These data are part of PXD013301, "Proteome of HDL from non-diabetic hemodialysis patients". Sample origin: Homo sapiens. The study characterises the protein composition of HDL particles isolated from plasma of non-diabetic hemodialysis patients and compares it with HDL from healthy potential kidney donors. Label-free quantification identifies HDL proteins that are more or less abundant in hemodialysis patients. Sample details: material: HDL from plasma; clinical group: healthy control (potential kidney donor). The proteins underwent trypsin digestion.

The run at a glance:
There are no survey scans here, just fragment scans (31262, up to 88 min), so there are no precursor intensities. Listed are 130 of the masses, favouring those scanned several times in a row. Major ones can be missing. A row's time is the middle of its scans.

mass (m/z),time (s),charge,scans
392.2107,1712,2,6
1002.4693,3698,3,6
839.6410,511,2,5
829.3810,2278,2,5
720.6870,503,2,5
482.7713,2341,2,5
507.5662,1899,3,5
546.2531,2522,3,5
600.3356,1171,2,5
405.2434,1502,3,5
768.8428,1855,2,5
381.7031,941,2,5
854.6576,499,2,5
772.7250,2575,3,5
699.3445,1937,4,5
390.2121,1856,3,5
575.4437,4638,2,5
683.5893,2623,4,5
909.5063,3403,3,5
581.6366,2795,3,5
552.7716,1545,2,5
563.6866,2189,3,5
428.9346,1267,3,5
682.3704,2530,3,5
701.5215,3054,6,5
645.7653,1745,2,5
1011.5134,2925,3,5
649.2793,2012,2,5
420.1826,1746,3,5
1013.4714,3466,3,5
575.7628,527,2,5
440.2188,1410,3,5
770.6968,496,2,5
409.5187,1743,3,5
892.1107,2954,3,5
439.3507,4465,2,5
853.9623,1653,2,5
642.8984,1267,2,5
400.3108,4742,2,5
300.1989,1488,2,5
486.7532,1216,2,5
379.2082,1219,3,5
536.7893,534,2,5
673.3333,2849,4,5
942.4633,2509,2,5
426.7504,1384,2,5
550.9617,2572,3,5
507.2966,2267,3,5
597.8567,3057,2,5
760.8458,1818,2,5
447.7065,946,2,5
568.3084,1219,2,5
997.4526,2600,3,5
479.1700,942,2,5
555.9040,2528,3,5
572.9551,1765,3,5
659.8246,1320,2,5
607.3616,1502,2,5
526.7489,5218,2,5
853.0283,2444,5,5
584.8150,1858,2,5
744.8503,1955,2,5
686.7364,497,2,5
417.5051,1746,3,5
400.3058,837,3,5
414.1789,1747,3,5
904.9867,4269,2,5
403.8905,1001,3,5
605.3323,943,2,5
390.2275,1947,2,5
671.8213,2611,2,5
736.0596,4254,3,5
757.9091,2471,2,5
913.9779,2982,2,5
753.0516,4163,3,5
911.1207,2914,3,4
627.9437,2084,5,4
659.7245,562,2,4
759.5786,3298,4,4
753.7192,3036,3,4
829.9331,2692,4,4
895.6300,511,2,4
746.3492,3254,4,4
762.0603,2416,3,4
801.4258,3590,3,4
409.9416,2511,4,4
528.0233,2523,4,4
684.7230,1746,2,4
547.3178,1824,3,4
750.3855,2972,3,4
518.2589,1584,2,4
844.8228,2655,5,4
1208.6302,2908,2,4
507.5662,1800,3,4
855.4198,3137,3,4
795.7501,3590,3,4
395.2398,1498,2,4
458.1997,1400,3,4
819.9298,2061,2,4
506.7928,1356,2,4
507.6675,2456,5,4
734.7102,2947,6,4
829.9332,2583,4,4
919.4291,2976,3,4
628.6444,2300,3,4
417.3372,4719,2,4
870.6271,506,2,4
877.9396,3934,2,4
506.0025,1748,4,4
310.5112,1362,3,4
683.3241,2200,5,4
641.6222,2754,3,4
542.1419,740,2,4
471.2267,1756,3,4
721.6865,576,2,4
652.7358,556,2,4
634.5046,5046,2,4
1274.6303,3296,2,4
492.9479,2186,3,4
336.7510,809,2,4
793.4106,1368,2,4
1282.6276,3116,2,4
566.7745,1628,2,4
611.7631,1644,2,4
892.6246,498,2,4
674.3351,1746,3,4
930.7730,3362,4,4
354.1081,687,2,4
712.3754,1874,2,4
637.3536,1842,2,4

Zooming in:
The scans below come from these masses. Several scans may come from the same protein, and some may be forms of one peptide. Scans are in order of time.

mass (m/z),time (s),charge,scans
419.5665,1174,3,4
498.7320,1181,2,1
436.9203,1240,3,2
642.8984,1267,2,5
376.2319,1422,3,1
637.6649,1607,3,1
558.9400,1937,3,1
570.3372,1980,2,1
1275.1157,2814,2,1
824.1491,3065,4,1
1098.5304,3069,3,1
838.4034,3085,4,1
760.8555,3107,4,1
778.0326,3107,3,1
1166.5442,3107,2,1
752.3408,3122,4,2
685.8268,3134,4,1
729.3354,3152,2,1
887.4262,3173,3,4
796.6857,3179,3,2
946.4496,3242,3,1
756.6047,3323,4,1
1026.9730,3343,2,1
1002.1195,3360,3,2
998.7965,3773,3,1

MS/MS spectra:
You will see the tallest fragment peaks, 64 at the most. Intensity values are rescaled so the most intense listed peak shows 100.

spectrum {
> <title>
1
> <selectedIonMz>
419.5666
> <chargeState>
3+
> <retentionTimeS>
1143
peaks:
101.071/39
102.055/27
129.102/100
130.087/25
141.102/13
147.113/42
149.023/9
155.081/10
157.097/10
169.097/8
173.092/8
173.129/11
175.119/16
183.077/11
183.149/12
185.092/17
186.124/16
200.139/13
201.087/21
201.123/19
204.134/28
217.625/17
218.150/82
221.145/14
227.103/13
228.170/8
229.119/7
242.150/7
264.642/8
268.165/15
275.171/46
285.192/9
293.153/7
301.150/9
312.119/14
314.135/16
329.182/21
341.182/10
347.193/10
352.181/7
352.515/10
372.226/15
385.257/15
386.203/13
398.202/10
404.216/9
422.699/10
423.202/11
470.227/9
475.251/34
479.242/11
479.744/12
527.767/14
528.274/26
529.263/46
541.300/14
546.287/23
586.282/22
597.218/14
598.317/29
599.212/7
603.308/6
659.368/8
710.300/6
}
What each peak is:
129.102  a1
218.150  y2
529.263  y5-NH3
147.113  y1
101.071  imm. Q
598.317  b5
102.055  imm. E
528.274  y5-H2O
130.087  y1-NH3
546.287  y5
201.087  internal-AE
329.182  y3-H2O
201.123  y2-NH3
185.092  internal-SP
314.135  internal-SPE
372.226  b3
268.165  b2-NH3
200.139  y2-H2O
227.103  internal-PE
183.077  internal-AE-H2O
347.193  y3
157.097  b1
285.192  b2
659.368  y6
173.092  internal-AE-CO
264.642  y5-H2O++
242.150  internal-LQ
Candidate: (+57.02)-VKSPELQAEAK (fair, 70%)
Source protein: Apolipoprotein A-II (APOA2, P02652), if the peptide is right

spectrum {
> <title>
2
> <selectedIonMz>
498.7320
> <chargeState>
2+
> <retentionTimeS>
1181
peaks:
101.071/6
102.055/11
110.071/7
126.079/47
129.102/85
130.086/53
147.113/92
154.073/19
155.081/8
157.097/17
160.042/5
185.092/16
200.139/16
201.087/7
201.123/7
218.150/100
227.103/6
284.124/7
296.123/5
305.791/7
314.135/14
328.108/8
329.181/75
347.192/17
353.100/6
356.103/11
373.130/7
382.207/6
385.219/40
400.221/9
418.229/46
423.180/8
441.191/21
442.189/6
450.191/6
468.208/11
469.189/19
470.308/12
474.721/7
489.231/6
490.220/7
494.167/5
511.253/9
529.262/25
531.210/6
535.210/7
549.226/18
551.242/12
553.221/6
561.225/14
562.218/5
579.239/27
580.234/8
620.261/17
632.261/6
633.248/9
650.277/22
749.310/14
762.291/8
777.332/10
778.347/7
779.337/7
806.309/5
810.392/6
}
What each peak is:
218.150  y2
147.113  y1
129.102  y1-H2O
329.181  y3-H2O
130.086  y1-NH3
418.229  y4
579.239  b5
529.262  y5-NH3
650.277  b6
157.097  a2
347.192  y3
200.139  y2-H2O
185.092  b2
561.225  b5-H2O
551.242  a5
102.055  imm. E
633.248  b6-NH3
400.221  y4-H2O
762.291  b7-NH3
201.087  internal-AE
490.220  prec-NH3++
201.123  y2-NH3
632.261  b6-H2O
101.071  imm. Q
Candidate: SPELQAEAK, carrying an aluminium ion in place of three protons (+23.958 Da) at an undetermined site (good, 90%)
Source protein: Apolipoprotein A-II (APOA2, P02652)

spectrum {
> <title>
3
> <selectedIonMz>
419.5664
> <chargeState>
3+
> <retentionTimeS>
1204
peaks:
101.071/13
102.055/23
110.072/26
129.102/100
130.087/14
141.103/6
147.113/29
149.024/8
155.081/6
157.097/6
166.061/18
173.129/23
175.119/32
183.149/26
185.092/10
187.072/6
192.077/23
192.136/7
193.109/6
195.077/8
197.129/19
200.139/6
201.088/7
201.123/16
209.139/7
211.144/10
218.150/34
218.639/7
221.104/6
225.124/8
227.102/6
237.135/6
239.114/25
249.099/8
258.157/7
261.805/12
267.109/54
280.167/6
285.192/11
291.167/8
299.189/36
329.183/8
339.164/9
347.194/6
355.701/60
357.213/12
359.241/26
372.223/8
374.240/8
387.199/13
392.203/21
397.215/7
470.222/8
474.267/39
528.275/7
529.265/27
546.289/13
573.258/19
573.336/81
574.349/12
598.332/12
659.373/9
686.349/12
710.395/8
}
Relative to scan 2, this peptide measures about 260.23 Da heavier. The peaks in common include scan 2's y1, y2 and y3.
What each peak is:
129.102  a1
218.150  y2
147.113  y1
529.265  y5-NH3
102.055  imm. E
201.123  y2-NH3
130.087  y1-NH3
546.289  y5
101.071  imm. Q
285.192  b2
659.373  y6
372.223  b3
329.183  y3-H2O
528.275  y5-H2O
200.139  y2-H2O
347.194  y3
157.097  b1
Candidate: (+57.02)-VKSPELQAEAK (fair, 80%) / VK(+57.02)SPELQAEAK (speculative, 10%)
Localization is not certain.
Source protein: Apolipoprotein A-II (APOA2, P02652)

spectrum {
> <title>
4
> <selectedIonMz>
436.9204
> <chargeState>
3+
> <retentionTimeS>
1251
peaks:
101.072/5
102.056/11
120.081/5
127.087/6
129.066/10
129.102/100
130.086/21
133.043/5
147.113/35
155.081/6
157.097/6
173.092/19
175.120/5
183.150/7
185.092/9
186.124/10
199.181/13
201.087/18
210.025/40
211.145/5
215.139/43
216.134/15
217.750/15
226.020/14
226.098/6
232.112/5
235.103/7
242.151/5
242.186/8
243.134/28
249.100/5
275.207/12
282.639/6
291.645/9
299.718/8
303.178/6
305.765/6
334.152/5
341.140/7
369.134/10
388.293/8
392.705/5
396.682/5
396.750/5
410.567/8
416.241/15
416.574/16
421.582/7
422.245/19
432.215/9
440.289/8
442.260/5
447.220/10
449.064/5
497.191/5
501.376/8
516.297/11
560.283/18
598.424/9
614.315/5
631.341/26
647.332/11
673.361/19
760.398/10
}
What each peak is:
129.102  y1-H2O
147.113  y1
130.086  y1-NH3
216.134  b2
275.207  y2
369.134  b3
598.424  y5
299.718  y5++
388.293  y3
501.376  y4
341.140  a3
101.072  imm. Q
249.100  b4++
497.191  b4
Candidate: SKEQLTPLIKK + an aluminium ion in place of three protons (+23.958 Da) (site open) (good, 90%)
Source protein: Apolipoprotein A-II (APOA2, P02652)

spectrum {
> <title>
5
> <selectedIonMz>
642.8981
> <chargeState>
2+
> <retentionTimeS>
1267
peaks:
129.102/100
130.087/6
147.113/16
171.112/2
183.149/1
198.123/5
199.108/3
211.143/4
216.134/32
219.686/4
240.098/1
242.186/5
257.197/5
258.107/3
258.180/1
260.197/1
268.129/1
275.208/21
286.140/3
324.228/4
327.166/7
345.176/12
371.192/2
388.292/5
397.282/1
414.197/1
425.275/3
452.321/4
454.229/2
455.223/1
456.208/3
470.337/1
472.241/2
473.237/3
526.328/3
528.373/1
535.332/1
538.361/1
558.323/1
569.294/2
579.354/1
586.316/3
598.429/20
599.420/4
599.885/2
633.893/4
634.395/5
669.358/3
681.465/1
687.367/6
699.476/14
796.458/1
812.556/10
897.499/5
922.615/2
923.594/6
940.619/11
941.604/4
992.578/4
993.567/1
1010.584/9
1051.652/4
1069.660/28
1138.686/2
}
Compared with scan 4, the neutral mass is about 23.96 Da lighter. The peaks in common include that scan's b2, y1, y2, y3 and y5. Moved by the same mass: that scan's b3 to 345.176, b4 to 473.237.
What each peak is:
129.102  y1-H2O
216.134  b2
1069.660  y9
275.208  y2
598.429  y5
147.113  y1
699.476  y6
345.176  b3
940.619  y8
812.556  y7
1010.584  b9
327.166  b3-H2O
130.087  y1-NH3
923.594  y8-NH3
687.367  b6
897.499  b8
198.123  b2-H2O
242.186  internal-IK
388.292  y3
257.197  y2-H2O
634.395  prec-H2O++ iso1
211.143  internal-PL
633.893  prec-H2O++
1051.652  y9-H2O
992.578  b9-H2O
324.228  internal-PLI
452.321  internal-PLIK
199.108  b2-NH3
586.316  b5
473.237  b4
526.328  y9-H2O++
258.107  internal-EQ
425.275  internal-LTPL
669.358  b6-H2O
456.208  b4-NH3
922.615  y8-H2O
569.294  b5-NH3
472.241  internal-EQLT
371.192  internal-EQL
1138.686  b10
993.567  b9-NH3
535.332  y9++
183.149  internal-PL-CO
240.098  internal-EQ-H2O
455.223  b4-H2O
681.465  y6-H2O
558.323  a5
258.180  y2-NH3
Candidate: SKEQLTPLIKK (firm, 99%)
Source protein: Apolipoprotein A-II (APOA2, P02652)

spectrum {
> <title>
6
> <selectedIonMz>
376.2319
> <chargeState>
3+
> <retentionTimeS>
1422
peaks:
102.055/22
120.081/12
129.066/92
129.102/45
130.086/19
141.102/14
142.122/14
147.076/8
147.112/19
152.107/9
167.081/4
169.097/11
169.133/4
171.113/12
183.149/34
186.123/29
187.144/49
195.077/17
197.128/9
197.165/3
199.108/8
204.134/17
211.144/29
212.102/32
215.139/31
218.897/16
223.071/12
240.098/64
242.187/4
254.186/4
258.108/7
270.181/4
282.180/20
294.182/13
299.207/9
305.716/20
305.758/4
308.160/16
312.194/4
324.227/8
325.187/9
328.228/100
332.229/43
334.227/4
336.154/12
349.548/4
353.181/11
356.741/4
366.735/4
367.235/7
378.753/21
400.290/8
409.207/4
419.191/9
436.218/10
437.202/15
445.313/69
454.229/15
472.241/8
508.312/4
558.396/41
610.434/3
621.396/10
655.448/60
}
What each peak is:
328.228  y5++
445.313  y3
240.098  b2-H2O
655.448  y5
187.144  internal-LT-CO
129.102  y1-H2O
332.229  y2
558.396  y4
183.149  internal-PL-CO
215.139  internal-LT
211.144  internal-PL
102.055  a1
378.753  y6++
130.086  y1-NH3
147.112  y1
454.229  b4-H2O
294.182  internal-LTP-H2O
171.113  internal-TP-CO
353.181  b3-H2O
299.207  internal-IK(+57.02)
197.128  internal-LT-H2O
199.108  internal-TP
472.241  b4
324.227  internal-PLI
258.108  b2
312.194  internal-LTP
Candidate: EQLTPLIK(+57.02)K (fair, 75%)
Source protein: Apolipoprotein A-II (APOA2, P02652), if the peptide is right

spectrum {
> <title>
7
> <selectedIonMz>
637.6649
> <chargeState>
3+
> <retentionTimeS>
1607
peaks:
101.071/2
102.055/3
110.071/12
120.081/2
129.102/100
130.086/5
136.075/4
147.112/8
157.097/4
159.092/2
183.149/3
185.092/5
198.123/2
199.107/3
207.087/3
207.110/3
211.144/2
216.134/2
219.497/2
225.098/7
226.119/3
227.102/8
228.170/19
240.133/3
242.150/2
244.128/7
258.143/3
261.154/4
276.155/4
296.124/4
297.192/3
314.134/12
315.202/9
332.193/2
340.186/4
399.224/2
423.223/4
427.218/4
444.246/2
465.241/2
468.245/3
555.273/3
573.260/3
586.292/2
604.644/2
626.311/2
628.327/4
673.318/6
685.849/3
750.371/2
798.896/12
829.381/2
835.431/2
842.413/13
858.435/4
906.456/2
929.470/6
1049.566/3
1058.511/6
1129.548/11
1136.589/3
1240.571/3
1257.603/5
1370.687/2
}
What each peak is:
129.102  y1-H2O
228.170  b2
842.413  y14++
798.896  y13++
314.134  internal-SPE
1129.548  y9
315.202  b3
147.112  y1
929.470  y7
1058.511  y8
673.318  y5
130.086  y1-NH3
1257.603  y10
427.218  internal-SPEL
340.186  internal-PEL
296.124  internal-SPE-H2O
136.075  imm. Y
423.223  y3
858.435  y6
276.155  y2
102.055  imm. E
258.143  y2-H2O
297.192  b3-H2O
685.849  y11++
1240.571  y10-NH3
468.245  internal-PELQ
1370.687  y11
465.241  y7++
120.081  imm. F
604.644  y15+++
211.144  b2-NH3
101.071  imm. Q
906.456  y15++
750.371  y12++
Candidate: VKSPELQAEAK(+57.02)SYFEK (good, 90%)
Source protein: Apolipoprotein A-II (APOA2, P02652)

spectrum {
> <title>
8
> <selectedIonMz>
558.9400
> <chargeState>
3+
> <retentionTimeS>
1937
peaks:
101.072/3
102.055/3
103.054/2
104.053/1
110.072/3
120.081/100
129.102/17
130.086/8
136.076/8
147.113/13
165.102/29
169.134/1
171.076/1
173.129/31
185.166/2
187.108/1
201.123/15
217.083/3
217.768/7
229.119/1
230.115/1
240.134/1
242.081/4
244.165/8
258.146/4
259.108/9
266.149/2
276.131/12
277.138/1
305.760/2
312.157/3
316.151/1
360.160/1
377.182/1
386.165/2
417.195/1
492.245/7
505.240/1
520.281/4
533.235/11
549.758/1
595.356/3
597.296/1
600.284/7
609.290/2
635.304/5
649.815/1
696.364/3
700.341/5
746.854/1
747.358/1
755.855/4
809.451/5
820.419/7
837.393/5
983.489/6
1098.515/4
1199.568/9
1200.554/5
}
What each peak is:
120.081  imm. F
173.129  internal-TV-CO
129.102  y1-H2O
201.123  internal-TV
147.113  y1
276.131  b2
259.108  b2-NH3
1199.568  y10
130.086  y1-NH3
136.076  imm. Y
600.284  y10++
820.419  y7
492.245  y8++
983.489  y8
700.341  b12++
837.393  b7-H2O
635.304  y5
258.146  y2-H2O
755.855  b13-H2O++
520.281  y4
1098.515  y9
101.072  imm. Q
102.055  imm. E
217.083  internal-TD
649.815  y11++
549.758  y9++
316.151  internal-VTD
417.195  internal-TVTD
230.115  internal-QT
377.182  b3
229.119  internal-DL
360.160  b3-NH3
104.053  imm. M
Candidate: FQTVTDYGKDLMEK (firm, 99%)
Source protein: Apolipoprotein A-II (APOA2, P02652)

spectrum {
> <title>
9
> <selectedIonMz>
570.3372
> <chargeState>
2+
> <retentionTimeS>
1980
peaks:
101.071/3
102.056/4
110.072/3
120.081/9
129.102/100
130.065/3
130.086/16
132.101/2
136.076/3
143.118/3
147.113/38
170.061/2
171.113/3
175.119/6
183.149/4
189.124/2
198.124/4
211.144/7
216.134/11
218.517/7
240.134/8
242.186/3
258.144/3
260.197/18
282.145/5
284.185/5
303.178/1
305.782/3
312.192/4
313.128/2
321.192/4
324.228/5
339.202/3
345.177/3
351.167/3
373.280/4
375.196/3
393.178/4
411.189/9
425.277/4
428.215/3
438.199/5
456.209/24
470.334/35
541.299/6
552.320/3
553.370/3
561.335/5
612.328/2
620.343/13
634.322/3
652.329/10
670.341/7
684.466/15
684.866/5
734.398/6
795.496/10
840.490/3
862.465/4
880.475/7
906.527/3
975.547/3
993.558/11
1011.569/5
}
Against scan 5, the neutral mass is about 145.12 Da lighter. Shared peaks include that scan's b2, b3 and y1. Shifted by that mass: scan 5's b10 to 993.558 (b9 here), y8 to 795.496 (y7 here).
What each peak is:
129.102  y1-H2O
147.113  y1
470.334  y4
456.209  b4
260.197  y2
130.086  y1-NH3
684.466  y6
993.558  b9
216.134  b2
795.496  y7
652.329  b6-H2O
240.134  internal-KE-H2O
211.144  internal-PL
880.475  b8
670.341  b6
561.335  prec-H2O++
324.228  internal-PLI
438.199  b4-H2O
198.124  b2-H2O
862.465  b8-H2O
102.056  imm. E
425.277  internal-LTPL
373.280  y3
312.192  internal-LTP
183.149  internal-PL-CO
428.215  a4
975.547  b9-H2O
242.186  y2-H2O
906.527  y8-H2O
553.370  y5-H2O
258.144  internal-KE
375.196  b7-H2O++
345.177  b3
Candidate: SKEQ(-17.03)LTPLIK (good, 90%)
Source protein: Apolipoprotein A-II (APOA2, P02652)

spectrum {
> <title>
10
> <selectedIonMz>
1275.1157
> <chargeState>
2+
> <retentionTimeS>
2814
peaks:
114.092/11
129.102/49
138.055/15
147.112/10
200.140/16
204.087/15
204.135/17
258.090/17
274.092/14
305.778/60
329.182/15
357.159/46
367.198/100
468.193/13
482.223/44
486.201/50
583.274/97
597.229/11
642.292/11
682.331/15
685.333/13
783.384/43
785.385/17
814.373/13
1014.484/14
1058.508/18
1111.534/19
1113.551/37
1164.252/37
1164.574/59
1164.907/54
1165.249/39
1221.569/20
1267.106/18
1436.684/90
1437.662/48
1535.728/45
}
What each peak is:
367.198  y3
583.274  y5
1436.684  y12
486.201  internal-EPC(+57.02)V
129.102  y1-H2O
357.159  internal-PC(+57.02)V
1535.728  y13
482.223  y4
783.384  y7
1113.551  b10
1221.569  y10
1058.508  y9
204.135  y2
258.090  internal-PC(+57.02)
200.140  b2
329.182  b3
682.331  y6
1014.484  b9
814.373  b7
685.333  b6
147.112  y1
Candidate: AKEPC(+57.02)VESLVSQYFQTVTDYGK (firm, 99%)
Source protein: Apolipoprotein A-II (APOA2, P02652)

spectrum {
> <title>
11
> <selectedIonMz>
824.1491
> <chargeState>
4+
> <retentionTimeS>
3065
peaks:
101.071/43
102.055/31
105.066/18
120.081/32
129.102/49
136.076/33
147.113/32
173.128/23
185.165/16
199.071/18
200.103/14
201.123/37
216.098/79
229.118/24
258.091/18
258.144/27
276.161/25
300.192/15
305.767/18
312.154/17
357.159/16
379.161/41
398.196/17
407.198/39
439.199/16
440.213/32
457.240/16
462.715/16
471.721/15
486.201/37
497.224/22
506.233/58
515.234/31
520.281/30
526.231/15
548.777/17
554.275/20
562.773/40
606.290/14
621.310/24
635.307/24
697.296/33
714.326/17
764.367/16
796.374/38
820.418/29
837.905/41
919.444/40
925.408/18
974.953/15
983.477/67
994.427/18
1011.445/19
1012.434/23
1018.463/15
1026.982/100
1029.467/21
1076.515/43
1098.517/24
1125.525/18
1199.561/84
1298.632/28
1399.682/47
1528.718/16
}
Against scan 8, the neutral mass is about 1618.77 Da heavier. Recurring here: that scan's y1, y4, y5, y7, y8, y9 and y10.
What each peak is:
1026.982  y17++
1199.561  y10
216.098  internal-SQ
983.477  y8
506.233  b9-H2O++
129.102  y1-H2O
1399.682  y12
101.071  a1
1076.515  y18++
837.905  y14++
379.161  internal-SQY
919.444  y15++
562.773  b10-H2O++
407.198  y3
796.374  b7-NH3
486.201  internal-EPC(+57.02)V
201.123  internal-SL
136.076  imm. Y
697.296  b6-NH3
440.213  b4-NH3
147.113  y1
120.081  imm. F
515.234  b9++
102.055  imm. E
520.281  y4
820.418  y7
1298.632  y11
258.144  y2-H2O
635.307  y5
229.118  internal-VE
1098.517  y9
621.310  b11++
1012.434  b9-NH3
173.128  internal-SL-CO
1029.467  b9
1011.445  b9-H2O
1125.525  b10-NH3
258.091  internal-PC(+57.02)
925.408  b8-NH3
398.196  b7-H2O++
714.326  b6
439.199  internal-QYF
764.367  y13++
462.715  b8-H2O++
357.159  internal-PC(+57.02)V
457.240  b4
471.721  b8++
300.192  internal-SLV
526.231  internal-SQYF
974.953  y16-NH3++
1018.463  y17-NH3++
200.103  b2
Candidate: QAKEPC(+57.02)VESLVSQYFQTVTDYGKDLMEK (firm, 99%)
Source protein: Apolipoprotein A-II (APOA2, P02652)

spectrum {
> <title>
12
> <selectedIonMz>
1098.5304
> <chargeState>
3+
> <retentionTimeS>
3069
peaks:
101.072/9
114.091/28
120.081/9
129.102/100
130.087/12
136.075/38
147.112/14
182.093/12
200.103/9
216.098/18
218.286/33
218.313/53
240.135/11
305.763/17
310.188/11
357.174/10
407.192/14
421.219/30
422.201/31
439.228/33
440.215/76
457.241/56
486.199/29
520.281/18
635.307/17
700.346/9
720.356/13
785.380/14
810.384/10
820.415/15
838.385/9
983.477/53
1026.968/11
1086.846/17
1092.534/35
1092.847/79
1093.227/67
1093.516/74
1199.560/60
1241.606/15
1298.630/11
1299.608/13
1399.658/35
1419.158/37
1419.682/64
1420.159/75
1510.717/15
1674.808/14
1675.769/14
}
The same neutral mass as scan 11, at another charge and at about the same time. Recurring here: scan 11's y4, y5, y7, y8, y10, y11, y12 and y17++.
What each peak is:
129.102  y1-H2O
1092.847  prec-NH3+++
440.215  b4-NH3
1199.560  y10
457.241  b4
983.477  y8
136.075  imm. Y
1419.158  y24++
1399.658  y12
1092.534  prec-H2O+++
439.228  b4-H2O
486.199  internal-EPC(+57.02)V
216.098  internal-SQ
520.281  y4
635.307  y5
1241.606  b11
1510.717  y13-NH3
820.415  y7
147.112  y1
1674.808  y14
407.192  y3
720.356  b13-NH3++
130.087  y1-NH3
182.093  b2-H2O
310.188  b3-H2O
1298.630  y11
1026.968  y17++
810.384  b14++
120.081  imm. F
700.346  y12++
101.072  a1
200.103  b2
Candidate: QAKEPC(+57.02)VESLVSQYFQTVTDYGKDLMEK (good, 90%)
Source protein: Apolipoprotein A-II (APOA2, P02652)

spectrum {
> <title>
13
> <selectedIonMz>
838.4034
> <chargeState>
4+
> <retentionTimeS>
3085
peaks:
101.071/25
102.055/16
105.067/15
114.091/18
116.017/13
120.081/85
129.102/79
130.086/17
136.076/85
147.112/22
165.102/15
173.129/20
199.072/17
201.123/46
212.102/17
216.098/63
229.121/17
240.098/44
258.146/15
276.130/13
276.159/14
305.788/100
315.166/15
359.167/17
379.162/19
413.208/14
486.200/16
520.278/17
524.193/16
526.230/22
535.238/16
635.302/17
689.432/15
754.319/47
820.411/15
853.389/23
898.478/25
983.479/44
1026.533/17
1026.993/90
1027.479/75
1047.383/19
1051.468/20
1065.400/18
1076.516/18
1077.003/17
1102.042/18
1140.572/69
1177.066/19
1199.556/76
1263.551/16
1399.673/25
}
What each peak is:
1026.993  b17++
120.081  imm. F
136.076  imm. Y
129.102  y1-H2O
1199.556  b10
216.098  internal-SQ
754.319  b6-NH3
201.123  internal-SL
983.479  y8
1399.673  y12
101.071  a1
853.389  b7-NH3
147.112  y1
526.230  internal-SQYF
173.129  internal-SL-CO
379.162  internal-SQY
1076.516  b18++
130.086  y1-NH3
635.302  y5
520.278  y4
486.200  internal-EPC(+57.02)V
102.055  imm. E
535.238  b9-NH3++
315.166  internal-K(+57.02)E
258.146  y2-H2O
820.411  y7
276.159  y2
Candidate: QAK(+57.02)EPC(+57.02)VESLVSQYFQTVTDYGKDLMEK (speculative, 15%) / QAKE(+57.02)PC(+57.02)VESLVSQYFQTVTDYGKDLMEK (speculative, 10%) / (+57.02)-QAKEPC(+57.02)VESLVSQYFQTVTDYGKDLMEK (speculative, 10%)
Localization is not certain.
Source protein: Apolipoprotein A-II (APOA2, P02652), if the peptide is right

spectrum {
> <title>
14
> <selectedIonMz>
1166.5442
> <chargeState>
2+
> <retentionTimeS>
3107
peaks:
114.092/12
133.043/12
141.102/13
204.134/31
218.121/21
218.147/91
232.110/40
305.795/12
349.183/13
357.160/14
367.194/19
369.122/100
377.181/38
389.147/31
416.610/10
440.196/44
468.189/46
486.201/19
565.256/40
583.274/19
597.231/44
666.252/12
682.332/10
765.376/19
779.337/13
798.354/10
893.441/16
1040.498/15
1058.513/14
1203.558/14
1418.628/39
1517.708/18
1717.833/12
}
What each peak is:
369.122  b3-H2O
468.189  b4-H2O
597.231  b5-H2O
565.256  y5-H2O
1418.628  y12
204.134  y2
389.147  internal-C(+57.02)VE
486.201  b4
765.376  y7
583.274  y5
367.194  y3
1517.708  y13
893.441  y8
1040.498  y9
1203.558  y10
349.183  y3-H2O
133.043  imm. C(cam)
1717.833  y15
682.332  y6
Candidate: EPC(+57.02)VESLVSQYFQT(-18.01)VTDYGK (tentative, 40%) / EPC(+57.02)VESLVSQYFQTVTD(-18.01)YGK (speculative, 25%) / EPC(+57.02)VESLVSQYFQTVT(-18.01)DYGK (speculative, 25%)
Localization is not certain.
Source protein: Apolipoprotein A-II (APOA2, P02652)

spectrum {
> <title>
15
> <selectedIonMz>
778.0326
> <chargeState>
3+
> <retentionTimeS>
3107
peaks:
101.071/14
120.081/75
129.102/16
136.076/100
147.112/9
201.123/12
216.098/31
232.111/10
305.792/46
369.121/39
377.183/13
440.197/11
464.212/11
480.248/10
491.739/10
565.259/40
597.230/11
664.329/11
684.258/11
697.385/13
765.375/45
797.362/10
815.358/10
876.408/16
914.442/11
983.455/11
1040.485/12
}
What each peak is:
136.076  imm. Y
120.081  imm. F
765.375  y7
565.259  y5
369.121  b3-H2O
216.098  internal-SQ
129.102  y1-H2O
876.408  y8-NH3
101.071  imm. Q
377.183  internal-FQT
201.123  internal-SL
983.455  b9-H2O
464.212  y4
664.329  y6
597.230  b5-H2O
684.258  b6-H2O
815.358  b7
147.112  y1
Candidate: EPC(+57.02)VESLVSQYFQTVTD(-18.01)YGK (speculative, 35%)
Source protein: Apolipoprotein A-II (APOA2, P02652), if the peptide is right

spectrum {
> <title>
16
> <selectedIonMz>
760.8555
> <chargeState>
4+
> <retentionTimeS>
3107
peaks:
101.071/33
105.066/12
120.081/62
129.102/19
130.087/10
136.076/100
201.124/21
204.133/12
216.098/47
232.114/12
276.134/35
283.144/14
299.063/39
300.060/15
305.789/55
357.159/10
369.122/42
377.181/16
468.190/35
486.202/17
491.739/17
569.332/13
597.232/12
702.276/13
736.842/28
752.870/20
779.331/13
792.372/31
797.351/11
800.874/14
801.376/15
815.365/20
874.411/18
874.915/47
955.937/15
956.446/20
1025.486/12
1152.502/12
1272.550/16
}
What each peak is:
136.076  imm. Y
120.081  imm. F
874.915  y14++
216.098  internal-SQ
369.122  b3-H2O
276.134  internal-FQ
468.190  b4-H2O
101.071  imm. Q
792.372  y13-H2O++
201.124  internal-SL
815.365  b7
956.446  y15++
129.102  y1-H2O
486.202  b4
801.376  y13++
702.276  b6
597.232  b5-H2O
797.351  b7-H2O
357.159  internal-PC(+57.02)V
130.087  y1-NH3
Candidate: EPC(+57.02)VESLVSQYFQTVTDYGK(+58.01)DLM(+15.99)EK (speculative, 35%)
Source protein: Apolipoprotein A-II (APOA2, P02652), if the peptide is right

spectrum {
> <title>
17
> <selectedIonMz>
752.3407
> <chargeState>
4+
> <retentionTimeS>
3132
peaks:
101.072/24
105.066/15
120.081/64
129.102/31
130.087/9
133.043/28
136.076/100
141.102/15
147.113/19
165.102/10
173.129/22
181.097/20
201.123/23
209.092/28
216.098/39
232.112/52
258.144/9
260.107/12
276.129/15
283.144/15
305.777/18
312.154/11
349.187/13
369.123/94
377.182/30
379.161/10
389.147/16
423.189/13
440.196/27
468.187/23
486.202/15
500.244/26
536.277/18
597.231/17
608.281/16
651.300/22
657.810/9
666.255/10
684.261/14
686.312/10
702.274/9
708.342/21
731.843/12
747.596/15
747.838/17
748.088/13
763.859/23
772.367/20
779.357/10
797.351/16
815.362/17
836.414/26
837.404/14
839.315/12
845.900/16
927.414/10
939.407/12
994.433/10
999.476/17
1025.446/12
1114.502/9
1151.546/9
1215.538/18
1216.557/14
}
What each peak is: no assignments
Candidate: no peptide assigned

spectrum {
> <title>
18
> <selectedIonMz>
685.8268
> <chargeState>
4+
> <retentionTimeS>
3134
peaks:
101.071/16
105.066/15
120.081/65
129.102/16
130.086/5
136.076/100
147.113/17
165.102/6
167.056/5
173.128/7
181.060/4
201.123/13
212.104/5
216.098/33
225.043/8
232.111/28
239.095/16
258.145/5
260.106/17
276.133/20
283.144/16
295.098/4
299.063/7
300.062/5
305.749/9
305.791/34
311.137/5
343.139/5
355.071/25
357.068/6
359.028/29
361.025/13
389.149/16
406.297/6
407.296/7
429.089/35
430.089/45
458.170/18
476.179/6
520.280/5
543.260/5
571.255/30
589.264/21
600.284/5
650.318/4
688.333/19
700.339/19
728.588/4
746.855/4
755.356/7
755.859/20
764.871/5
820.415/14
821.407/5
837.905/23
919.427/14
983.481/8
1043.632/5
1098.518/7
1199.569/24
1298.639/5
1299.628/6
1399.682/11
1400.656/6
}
Compared with scan 11, the neutral mass is about 553.29 Da lighter. Recurring here: scan 11's y7, y8, y9, y10, y11, y12, y14++ and y15++. Moved by the same mass: that scan's b9 to 476.179 (b4 here).
What each peak is:
136.076  imm. Y
120.081  imm. F
216.098  internal-SQ
571.255  b5-H2O
232.111  a2
1199.569  y10
837.905  y14++
589.264  b5
276.133  internal-FQ
755.859  y13-NH3++
688.333  b6
700.339  y12++
458.170  b4-H2O
147.113  y1
260.106  b2
283.144  internal-YF-CO
129.102  y1-H2O
389.149  b3
101.071  imm. Q
919.427  y15++
820.415  y7
201.123  internal-SL
1399.682  y12
983.481  y8
755.356  y13-H2O++
1098.518  y9
173.128  internal-SL-CO
476.179  b4
1298.639  y11
258.145  y2-H2O
520.280  y4
600.284  y10++
130.086  y1-NH3
311.137  internal-YF
Candidate: C(+57.02)VESLVSQYFQTVTDYGKDLMEK (firm, 99%)
Source protein: Apolipoprotein A-II (APOA2, P02652)

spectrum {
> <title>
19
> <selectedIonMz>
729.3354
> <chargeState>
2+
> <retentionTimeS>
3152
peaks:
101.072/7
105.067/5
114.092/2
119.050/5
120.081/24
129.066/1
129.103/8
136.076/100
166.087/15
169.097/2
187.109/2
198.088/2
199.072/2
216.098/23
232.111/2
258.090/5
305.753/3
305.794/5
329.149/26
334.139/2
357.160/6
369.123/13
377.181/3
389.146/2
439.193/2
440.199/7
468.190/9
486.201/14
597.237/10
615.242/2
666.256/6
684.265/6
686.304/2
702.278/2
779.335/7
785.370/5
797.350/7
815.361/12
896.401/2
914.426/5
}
What each peak is:
136.076  imm. Y
329.149  y2
120.081  imm. F
216.098  internal-SQ
166.087  y1
486.201  b4
369.123  b3-H2O
815.361  b7
597.237  b5-H2O
468.190  b4-H2O
797.350  b7-H2O
101.072  imm. Q
357.160  internal-PC(+57.02)V
684.265  b6-H2O
914.426  b8
258.090  internal-PC(+57.02)
389.146  internal-C(+57.02)VE
615.242  b5
702.278  b6
169.097  internal-VS-H2O
187.109  internal-VS
198.088  internal-SQ-H2O
Candidate: EPC(+57.02)VESLVSQYF (firm, 99%)
Source protein: Apolipoprotein A-II (APOA2, P02652)

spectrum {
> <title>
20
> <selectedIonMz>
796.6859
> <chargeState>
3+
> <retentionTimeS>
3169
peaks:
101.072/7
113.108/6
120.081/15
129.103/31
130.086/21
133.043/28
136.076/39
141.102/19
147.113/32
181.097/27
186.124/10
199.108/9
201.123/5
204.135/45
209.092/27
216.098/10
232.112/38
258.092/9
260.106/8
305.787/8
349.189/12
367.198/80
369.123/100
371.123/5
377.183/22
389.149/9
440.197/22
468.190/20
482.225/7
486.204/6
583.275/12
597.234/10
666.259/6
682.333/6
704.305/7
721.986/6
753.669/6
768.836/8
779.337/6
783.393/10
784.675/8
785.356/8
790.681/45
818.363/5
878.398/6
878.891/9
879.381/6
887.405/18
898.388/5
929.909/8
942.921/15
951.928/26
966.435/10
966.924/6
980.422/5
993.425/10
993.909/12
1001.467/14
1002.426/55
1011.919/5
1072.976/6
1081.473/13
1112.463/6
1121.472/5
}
Compared with scan 10, the neutral mass is about 161.18 Da lighter. Shared peaks include scan 10's y1, y2, y3, y4, y5, y6 and y7.
What each peak is:
369.123  b3-H2O
367.198  y3
790.681  prec-H2O+++
204.135  y2
136.076  imm. Y
232.112  internal-C(+57.02)V-CO
147.113  y1
129.103  y1-H2O
133.043  imm. C(cam)
209.092  b2-H2O
951.928  y16++
377.183  internal-FQT
130.086  y1-NH3
468.190  b4-H2O
942.921  y16-H2O++
120.081  imm. F
1001.467  y17++
1081.473  y18++
583.275  y5
349.189  y3-H2O
186.124  y2-H2O
783.393  y7
216.098  internal-SQ
199.108  a2
258.092  internal-PC(+57.02)
260.106  internal-C(+57.02)V
101.072  imm. Q
482.225  y4
1072.976  y18-NH3++
682.333  y6
753.669  y19+++
486.204  b4
201.123  internal-SL
Candidate: EPC(+57.02)VESLVSQYFQTVTDYGK with a potassium ion in place of a proton (+37.956 Da); the site is not settled (good, 90%)
Source protein: Apolipoprotein A-II (APOA2, P02652)

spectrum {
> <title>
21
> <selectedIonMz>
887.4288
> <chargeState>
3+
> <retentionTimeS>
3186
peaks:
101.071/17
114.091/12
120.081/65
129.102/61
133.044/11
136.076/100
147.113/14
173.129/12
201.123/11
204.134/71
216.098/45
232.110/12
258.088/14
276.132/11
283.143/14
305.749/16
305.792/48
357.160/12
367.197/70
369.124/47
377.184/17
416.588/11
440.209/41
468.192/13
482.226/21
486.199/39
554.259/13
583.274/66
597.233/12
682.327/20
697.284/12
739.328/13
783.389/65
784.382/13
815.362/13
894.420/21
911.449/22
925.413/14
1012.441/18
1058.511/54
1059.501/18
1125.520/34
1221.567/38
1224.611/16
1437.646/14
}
Compared with scan 10, the neutral mass is about 111.05 Da heavier. Shared peaks include scan 10's y1, y2, y3, y4, y5, y7, y9 and y10. Moved by the same mass: scan 10's b7 to 925.413 (b8 here), b9 to 1125.520 (b10 here), b10 to 1224.611 (b11 here).
What each peak is:
136.076  imm. Y
204.134  y2
367.197  y3
583.274  y5
783.389  y7
120.081  imm. F
129.102  y1-H2O
1058.511  y9
216.098  internal-SQ
440.209  b4
486.199  internal-EPC(+57.02)V
1221.567  y10
1125.520  b10
911.449  y8
894.420  y8-NH3
482.226  y4
1012.441  b9
377.184  internal-FQT
101.071  imm. Q
1224.611  b11
258.088  internal-PC(+57.02)
147.113  y1
925.413  b8
554.259  b10-H2O++
173.129  internal-SL-CO
357.160  internal-PC(+57.02)V
697.284  b6
201.123  internal-SL
276.132  internal-FQ
133.044  imm. C(cam)
Candidate: (-17.03)-QAKEPC(+57.02)VESLVSQYFQTVTDYGK (good, 90%)
Source protein: Apolipoprotein A-II (APOA2, P02652)

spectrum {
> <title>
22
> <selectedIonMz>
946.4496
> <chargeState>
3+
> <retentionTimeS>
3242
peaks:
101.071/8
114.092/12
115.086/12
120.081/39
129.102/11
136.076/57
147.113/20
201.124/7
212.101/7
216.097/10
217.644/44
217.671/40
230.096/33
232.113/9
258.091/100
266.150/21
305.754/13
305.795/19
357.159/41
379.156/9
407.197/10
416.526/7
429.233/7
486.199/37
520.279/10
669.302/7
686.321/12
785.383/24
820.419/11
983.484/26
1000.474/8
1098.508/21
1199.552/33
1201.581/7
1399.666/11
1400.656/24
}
Relative to scan 18, the neutral mass is about 97.05 Da heavier. Recurring here: scan 18's y1, y4, y7, y8, y9, y10 and y12. Moved by the same mass: scan 18's b2 to 357.159 (b3 here), b3 to 486.199 (b4 here), b5 to 686.321 (b6 here), b6 to 785.383 (b7 here).
What each peak is:
258.091  b2
136.076  imm. Y
357.159  b3
120.081  imm. F
486.199  b4
1199.552  y10
230.096  a2
983.484  y8
785.383  b7
1098.508  y9
147.113  y1
686.321  b6
129.102  y1-H2O
1399.666  y12
820.419  y7
520.279  y4
407.197  y3
216.097  internal-SQ
1000.474  b9
101.071  imm. Q
429.233  internal-VESL
201.124  internal-SL
Candidate: PC(+57.02)VESLVSQYFQTVTDYGKDLMEK (firm, 99%)
Source protein: Apolipoprotein A-II (APOA2, P02652)

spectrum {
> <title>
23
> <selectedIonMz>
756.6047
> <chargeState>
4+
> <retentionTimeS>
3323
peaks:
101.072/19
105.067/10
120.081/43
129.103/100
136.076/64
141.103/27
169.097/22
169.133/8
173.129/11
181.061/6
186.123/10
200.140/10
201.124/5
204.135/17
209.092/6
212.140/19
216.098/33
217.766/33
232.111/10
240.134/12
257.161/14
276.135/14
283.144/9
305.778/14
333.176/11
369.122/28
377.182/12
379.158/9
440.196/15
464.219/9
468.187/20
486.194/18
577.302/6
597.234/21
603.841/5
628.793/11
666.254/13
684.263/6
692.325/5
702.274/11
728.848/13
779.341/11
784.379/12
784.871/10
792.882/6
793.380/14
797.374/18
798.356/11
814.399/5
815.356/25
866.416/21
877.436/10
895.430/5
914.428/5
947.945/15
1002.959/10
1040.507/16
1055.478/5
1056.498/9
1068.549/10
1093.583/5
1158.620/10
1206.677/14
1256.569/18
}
What each peak is:
136.076  imm. Y
120.081  imm. F
216.098  internal-SQ
369.122  b3-H2O
815.356  b7
866.416  y14++
597.234  b5-H2O
468.187  b4-H2O
101.072  imm. Q
486.194  b4
1256.569  y10
204.135  y1
1040.507  y8
947.945  y15++
276.135  internal-FQ
728.848  y12++
784.379  y13-NH3++
377.182  internal-FQT
333.176  y2
173.129  internal-SL-CO
702.274  b6
628.793  y10++
186.123  y1-H2O
877.436  y7
1002.959  y16-H2O++
464.219  y3
379.158  internal-SQY
577.302  y4
209.092  b2-H2O
684.263  b6-H2O
792.882  y13++
1055.478  y17++
692.325  y5
201.124  internal-SL
914.428  b8
Candidate: EPC(+57.02)VESLVSQYFQTVTDYGKDLMEK(+57.02) (speculative, 35%) / EPC(+57.02)VESLVSQYFQTVTDYGKDLME(+57.02)K (speculative, 35%)
Localization is not certain.
Source protein: Apolipoprotein A-II (APOA2, P02652), if the peptide is right

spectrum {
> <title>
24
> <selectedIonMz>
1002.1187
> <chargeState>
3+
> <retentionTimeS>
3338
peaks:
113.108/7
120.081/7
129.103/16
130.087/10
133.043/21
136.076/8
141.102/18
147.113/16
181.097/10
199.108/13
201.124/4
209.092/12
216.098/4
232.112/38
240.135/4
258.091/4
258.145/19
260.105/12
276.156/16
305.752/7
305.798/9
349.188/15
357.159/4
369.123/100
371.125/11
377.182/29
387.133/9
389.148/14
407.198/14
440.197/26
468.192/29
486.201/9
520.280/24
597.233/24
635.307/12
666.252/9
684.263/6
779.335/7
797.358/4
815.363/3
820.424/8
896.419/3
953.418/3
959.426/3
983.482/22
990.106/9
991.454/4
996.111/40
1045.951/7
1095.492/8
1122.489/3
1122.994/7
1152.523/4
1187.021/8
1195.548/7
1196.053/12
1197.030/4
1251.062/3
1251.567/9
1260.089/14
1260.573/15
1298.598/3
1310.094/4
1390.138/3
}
Relative to scan 20, this peptide measures about 616.30 Da heavier. Shared peaks include scan 20's b4 and y1. Shifted by that mass, divided by the ion's charge: scan 20's y2 to 820.424 (y7 here), y3 to 983.482 (y8 here), y16++ to 1260.089 (y21++ here).
What each peak is:
369.123  b3-H2O
996.111  prec-H2O+++
232.112  internal-C(+57.02)V-CO
468.192  b4-H2O
377.182  internal-FQT
597.233  b5-H2O
520.280  y4
983.482  y8
133.043  imm. C(cam)
258.145  y2-H2O
147.113  y1
276.156  y2
129.103  y1-H2O
349.188  internal-YGK
407.198  y3
1260.089  y21++
389.148  internal-C(+57.02)VE
199.108  a2
209.092  b2-H2O
260.105  internal-C(+57.02)V
1196.053  y20++ iso1
635.307  y5
130.087  y1-NH3
387.133  b3
486.201  b4
1251.567  y21-NH3++
1187.021  y20-NH3++
820.424  y7
136.076  imm. Y
1095.492  y18++
120.081  imm. F
1045.951  y17++
1195.548  y20++
684.263  b6-H2O
357.159  internal-PC(+57.02)V
216.098  internal-SQ
258.091  internal-PC(+57.02)
797.358  b7-H2O
201.124  internal-SL
896.419  b8-H2O
815.363  b7
1251.062  y21-H2O++
Candidate: EPC(+57.02)VESLVSQYFQTVTDYGKDLMEK with a potassium ion in place of a proton (+37.956 Da); the site is not settled (good, 90%)
Source protein: Apolipoprotein A-II (APOA2, P02652)

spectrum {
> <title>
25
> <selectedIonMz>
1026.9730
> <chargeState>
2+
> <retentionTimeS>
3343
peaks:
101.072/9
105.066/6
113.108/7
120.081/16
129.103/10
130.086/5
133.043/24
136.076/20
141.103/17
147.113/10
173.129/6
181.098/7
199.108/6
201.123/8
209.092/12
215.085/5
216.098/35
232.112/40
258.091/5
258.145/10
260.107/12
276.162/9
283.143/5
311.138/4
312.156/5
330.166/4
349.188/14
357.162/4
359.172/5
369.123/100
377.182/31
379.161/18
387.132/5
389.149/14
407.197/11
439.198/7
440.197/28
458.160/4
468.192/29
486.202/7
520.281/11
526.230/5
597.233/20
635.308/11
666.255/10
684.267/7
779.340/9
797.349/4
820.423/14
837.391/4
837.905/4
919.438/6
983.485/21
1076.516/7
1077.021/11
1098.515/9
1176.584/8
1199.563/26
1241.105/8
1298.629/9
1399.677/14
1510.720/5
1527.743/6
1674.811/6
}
Against scan 8, the neutral mass is about 378.13 Da heavier. Recurring here: scan 8's y1, y4, y5, y7, y8, y9 and y10.
What each peak is:
216.098  b2
377.182  internal-FQT
1199.563  y10
983.485  y8
136.076  imm. Y
379.161  b3
120.081  imm. F
1399.677  y12
349.188  internal-YGK
820.423  y7
520.281  y4
407.197  y3
635.308  y5
258.145  y2-H2O
147.113  y1
129.103  y1-H2O
101.072  imm. Q
1298.629  y11
1098.515  y9
439.198  internal-QYF
1674.811  y14
919.438  y15++
1527.743  y13
526.230  b4
359.172  internal-FQT-H2O
1510.720  y13-NH3
130.086  y1-NH3
837.905  y14++
Candidate: SQYFQTVTDYGKDLMEK (good, 90%)
Source protein: Apolipoprotein A-II (APOA2, P02652)

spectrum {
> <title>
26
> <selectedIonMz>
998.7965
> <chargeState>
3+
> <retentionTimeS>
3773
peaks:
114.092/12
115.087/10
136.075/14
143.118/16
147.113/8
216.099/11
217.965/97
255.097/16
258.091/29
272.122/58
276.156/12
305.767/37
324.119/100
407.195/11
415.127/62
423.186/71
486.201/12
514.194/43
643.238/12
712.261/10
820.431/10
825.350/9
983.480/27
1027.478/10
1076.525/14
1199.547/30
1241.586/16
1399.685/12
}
Against scan 24, this peptide measures about 9.97 Da lighter. Shared peaks include that scan's y1, y2, y3, y7 and y8.
What each peak is:
415.127  b3
514.194  b4
1199.547  y10
983.480  y8
255.097  b2
1076.525  y18++
136.075  imm. Y
486.201  a4
643.238  b5
276.156  y2
1399.685  y12
407.195  y3
820.431  y7
712.261  b6-H2O
825.350  b7-H2O
147.113  y1
Candidate: (+27.99)-EPC(+57.02)VESLVSQYFQTVTDYGKDLMEK (good, 90%)
Source protein: Apolipoprotein A-II (APOA2, P02652)

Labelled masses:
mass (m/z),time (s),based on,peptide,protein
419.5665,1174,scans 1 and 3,(+57.02)-VKSPELQAEAK (site uncertain),APOA2
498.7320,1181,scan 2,SPELQAEAK with an aluminium ion in place of three protons (+23.958 Da) (unlocalised),APOA2
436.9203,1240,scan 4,"SKEQLTPLIKK, carrying an aluminium ion in place of three protons (+23.958 Da) at an undetermined site",APOA2
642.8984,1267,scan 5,SKEQLTPLIKK,APOA2
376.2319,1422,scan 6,EQLTPLIK(+57.02)K (uncertain),"APOA2, if the peptide is right"
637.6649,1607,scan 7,VKSPELQAEAK(+57.02)SYFEK,APOA2
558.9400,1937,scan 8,FQTVTDYGKDLMEK,APOA2
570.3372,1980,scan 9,SKEQ(-17.03)LTPLIK,APOA2
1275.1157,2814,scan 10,AKEPC(+57.02)VESLVSQYFQTVTDYGK,APOA2
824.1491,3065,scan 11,QAKEPC(+57.02)VESLVSQYFQTVTDYGKDLMEK,APOA2
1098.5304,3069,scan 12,QAKEPC(+57.02)VESLVSQYFQTVTDYGKDLMEK,APOA2
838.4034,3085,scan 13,QAK(+57.02)EPC(+57.02)VESLVSQYFQTVTDYGKDLMEK (only a guess),"APOA2, if the peptide is right"
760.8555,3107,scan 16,EPC(+57.02)VESLVSQYFQTVTDYGK(+58.01)DLM(+15.99)EK (only a guess),"APOA2, if the peptide is right"
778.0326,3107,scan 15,EPC(+57.02)VESLVSQYFQTVTD(-18.01)YGK (only a guess),"APOA2, if the peptide is right"
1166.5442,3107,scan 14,EPC(+57.02)VESLVSQYFQT(-18.01)VTDYGK (site uncertain),APOA2
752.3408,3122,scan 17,not assigned,-
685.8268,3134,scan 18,C(+57.02)VESLVSQYFQTVTDYGKDLMEK,APOA2
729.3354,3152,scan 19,EPC(+57.02)VESLVSQYF,APOA2
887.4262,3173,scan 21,(-17.03)-QAKEPC(+57.02)VESLVSQYFQTVTDYGK,APOA2
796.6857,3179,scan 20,"EPC(+57.02)VESLVSQYFQTVTDYGK, carrying a potassium ion in place of a proton (+37.956 Da) at an undetermined site",APOA2
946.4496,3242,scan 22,PC(+57.02)VESLVSQYFQTVTDYGKDLMEK,APOA2
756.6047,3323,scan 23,EPC(+57.02)VESLVSQYFQTVTDYGKDLMEK(+57.02) (only a guess),"APOA2, if the peptide is right"
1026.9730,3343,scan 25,SQYFQTVTDYGKDLMEK,APOA2
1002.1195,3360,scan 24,"EPC(+57.02)VESLVSQYFQTVTDYGKDLMEK and a potassium ion in place of a proton (+37.956 Da), position not fixed by the fragments",APOA2
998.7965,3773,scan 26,(+27.99)-EPC(+57.02)VESLVSQYFQTVTDYGKDLMEK,APOA2

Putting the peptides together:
- Scans 2, 3, 4, 5, 7, 8, 9, 10, 11, 12, 14, 18, 19, 20, 21, 22, 24, 25 and 26: 15 peptides of Apolipoprotein A-II (APOA2, P02652). These scans cover residues 24-78 of its 100 residues. Scans 1, 6, 13, 15, 16 and 23 may belong here too.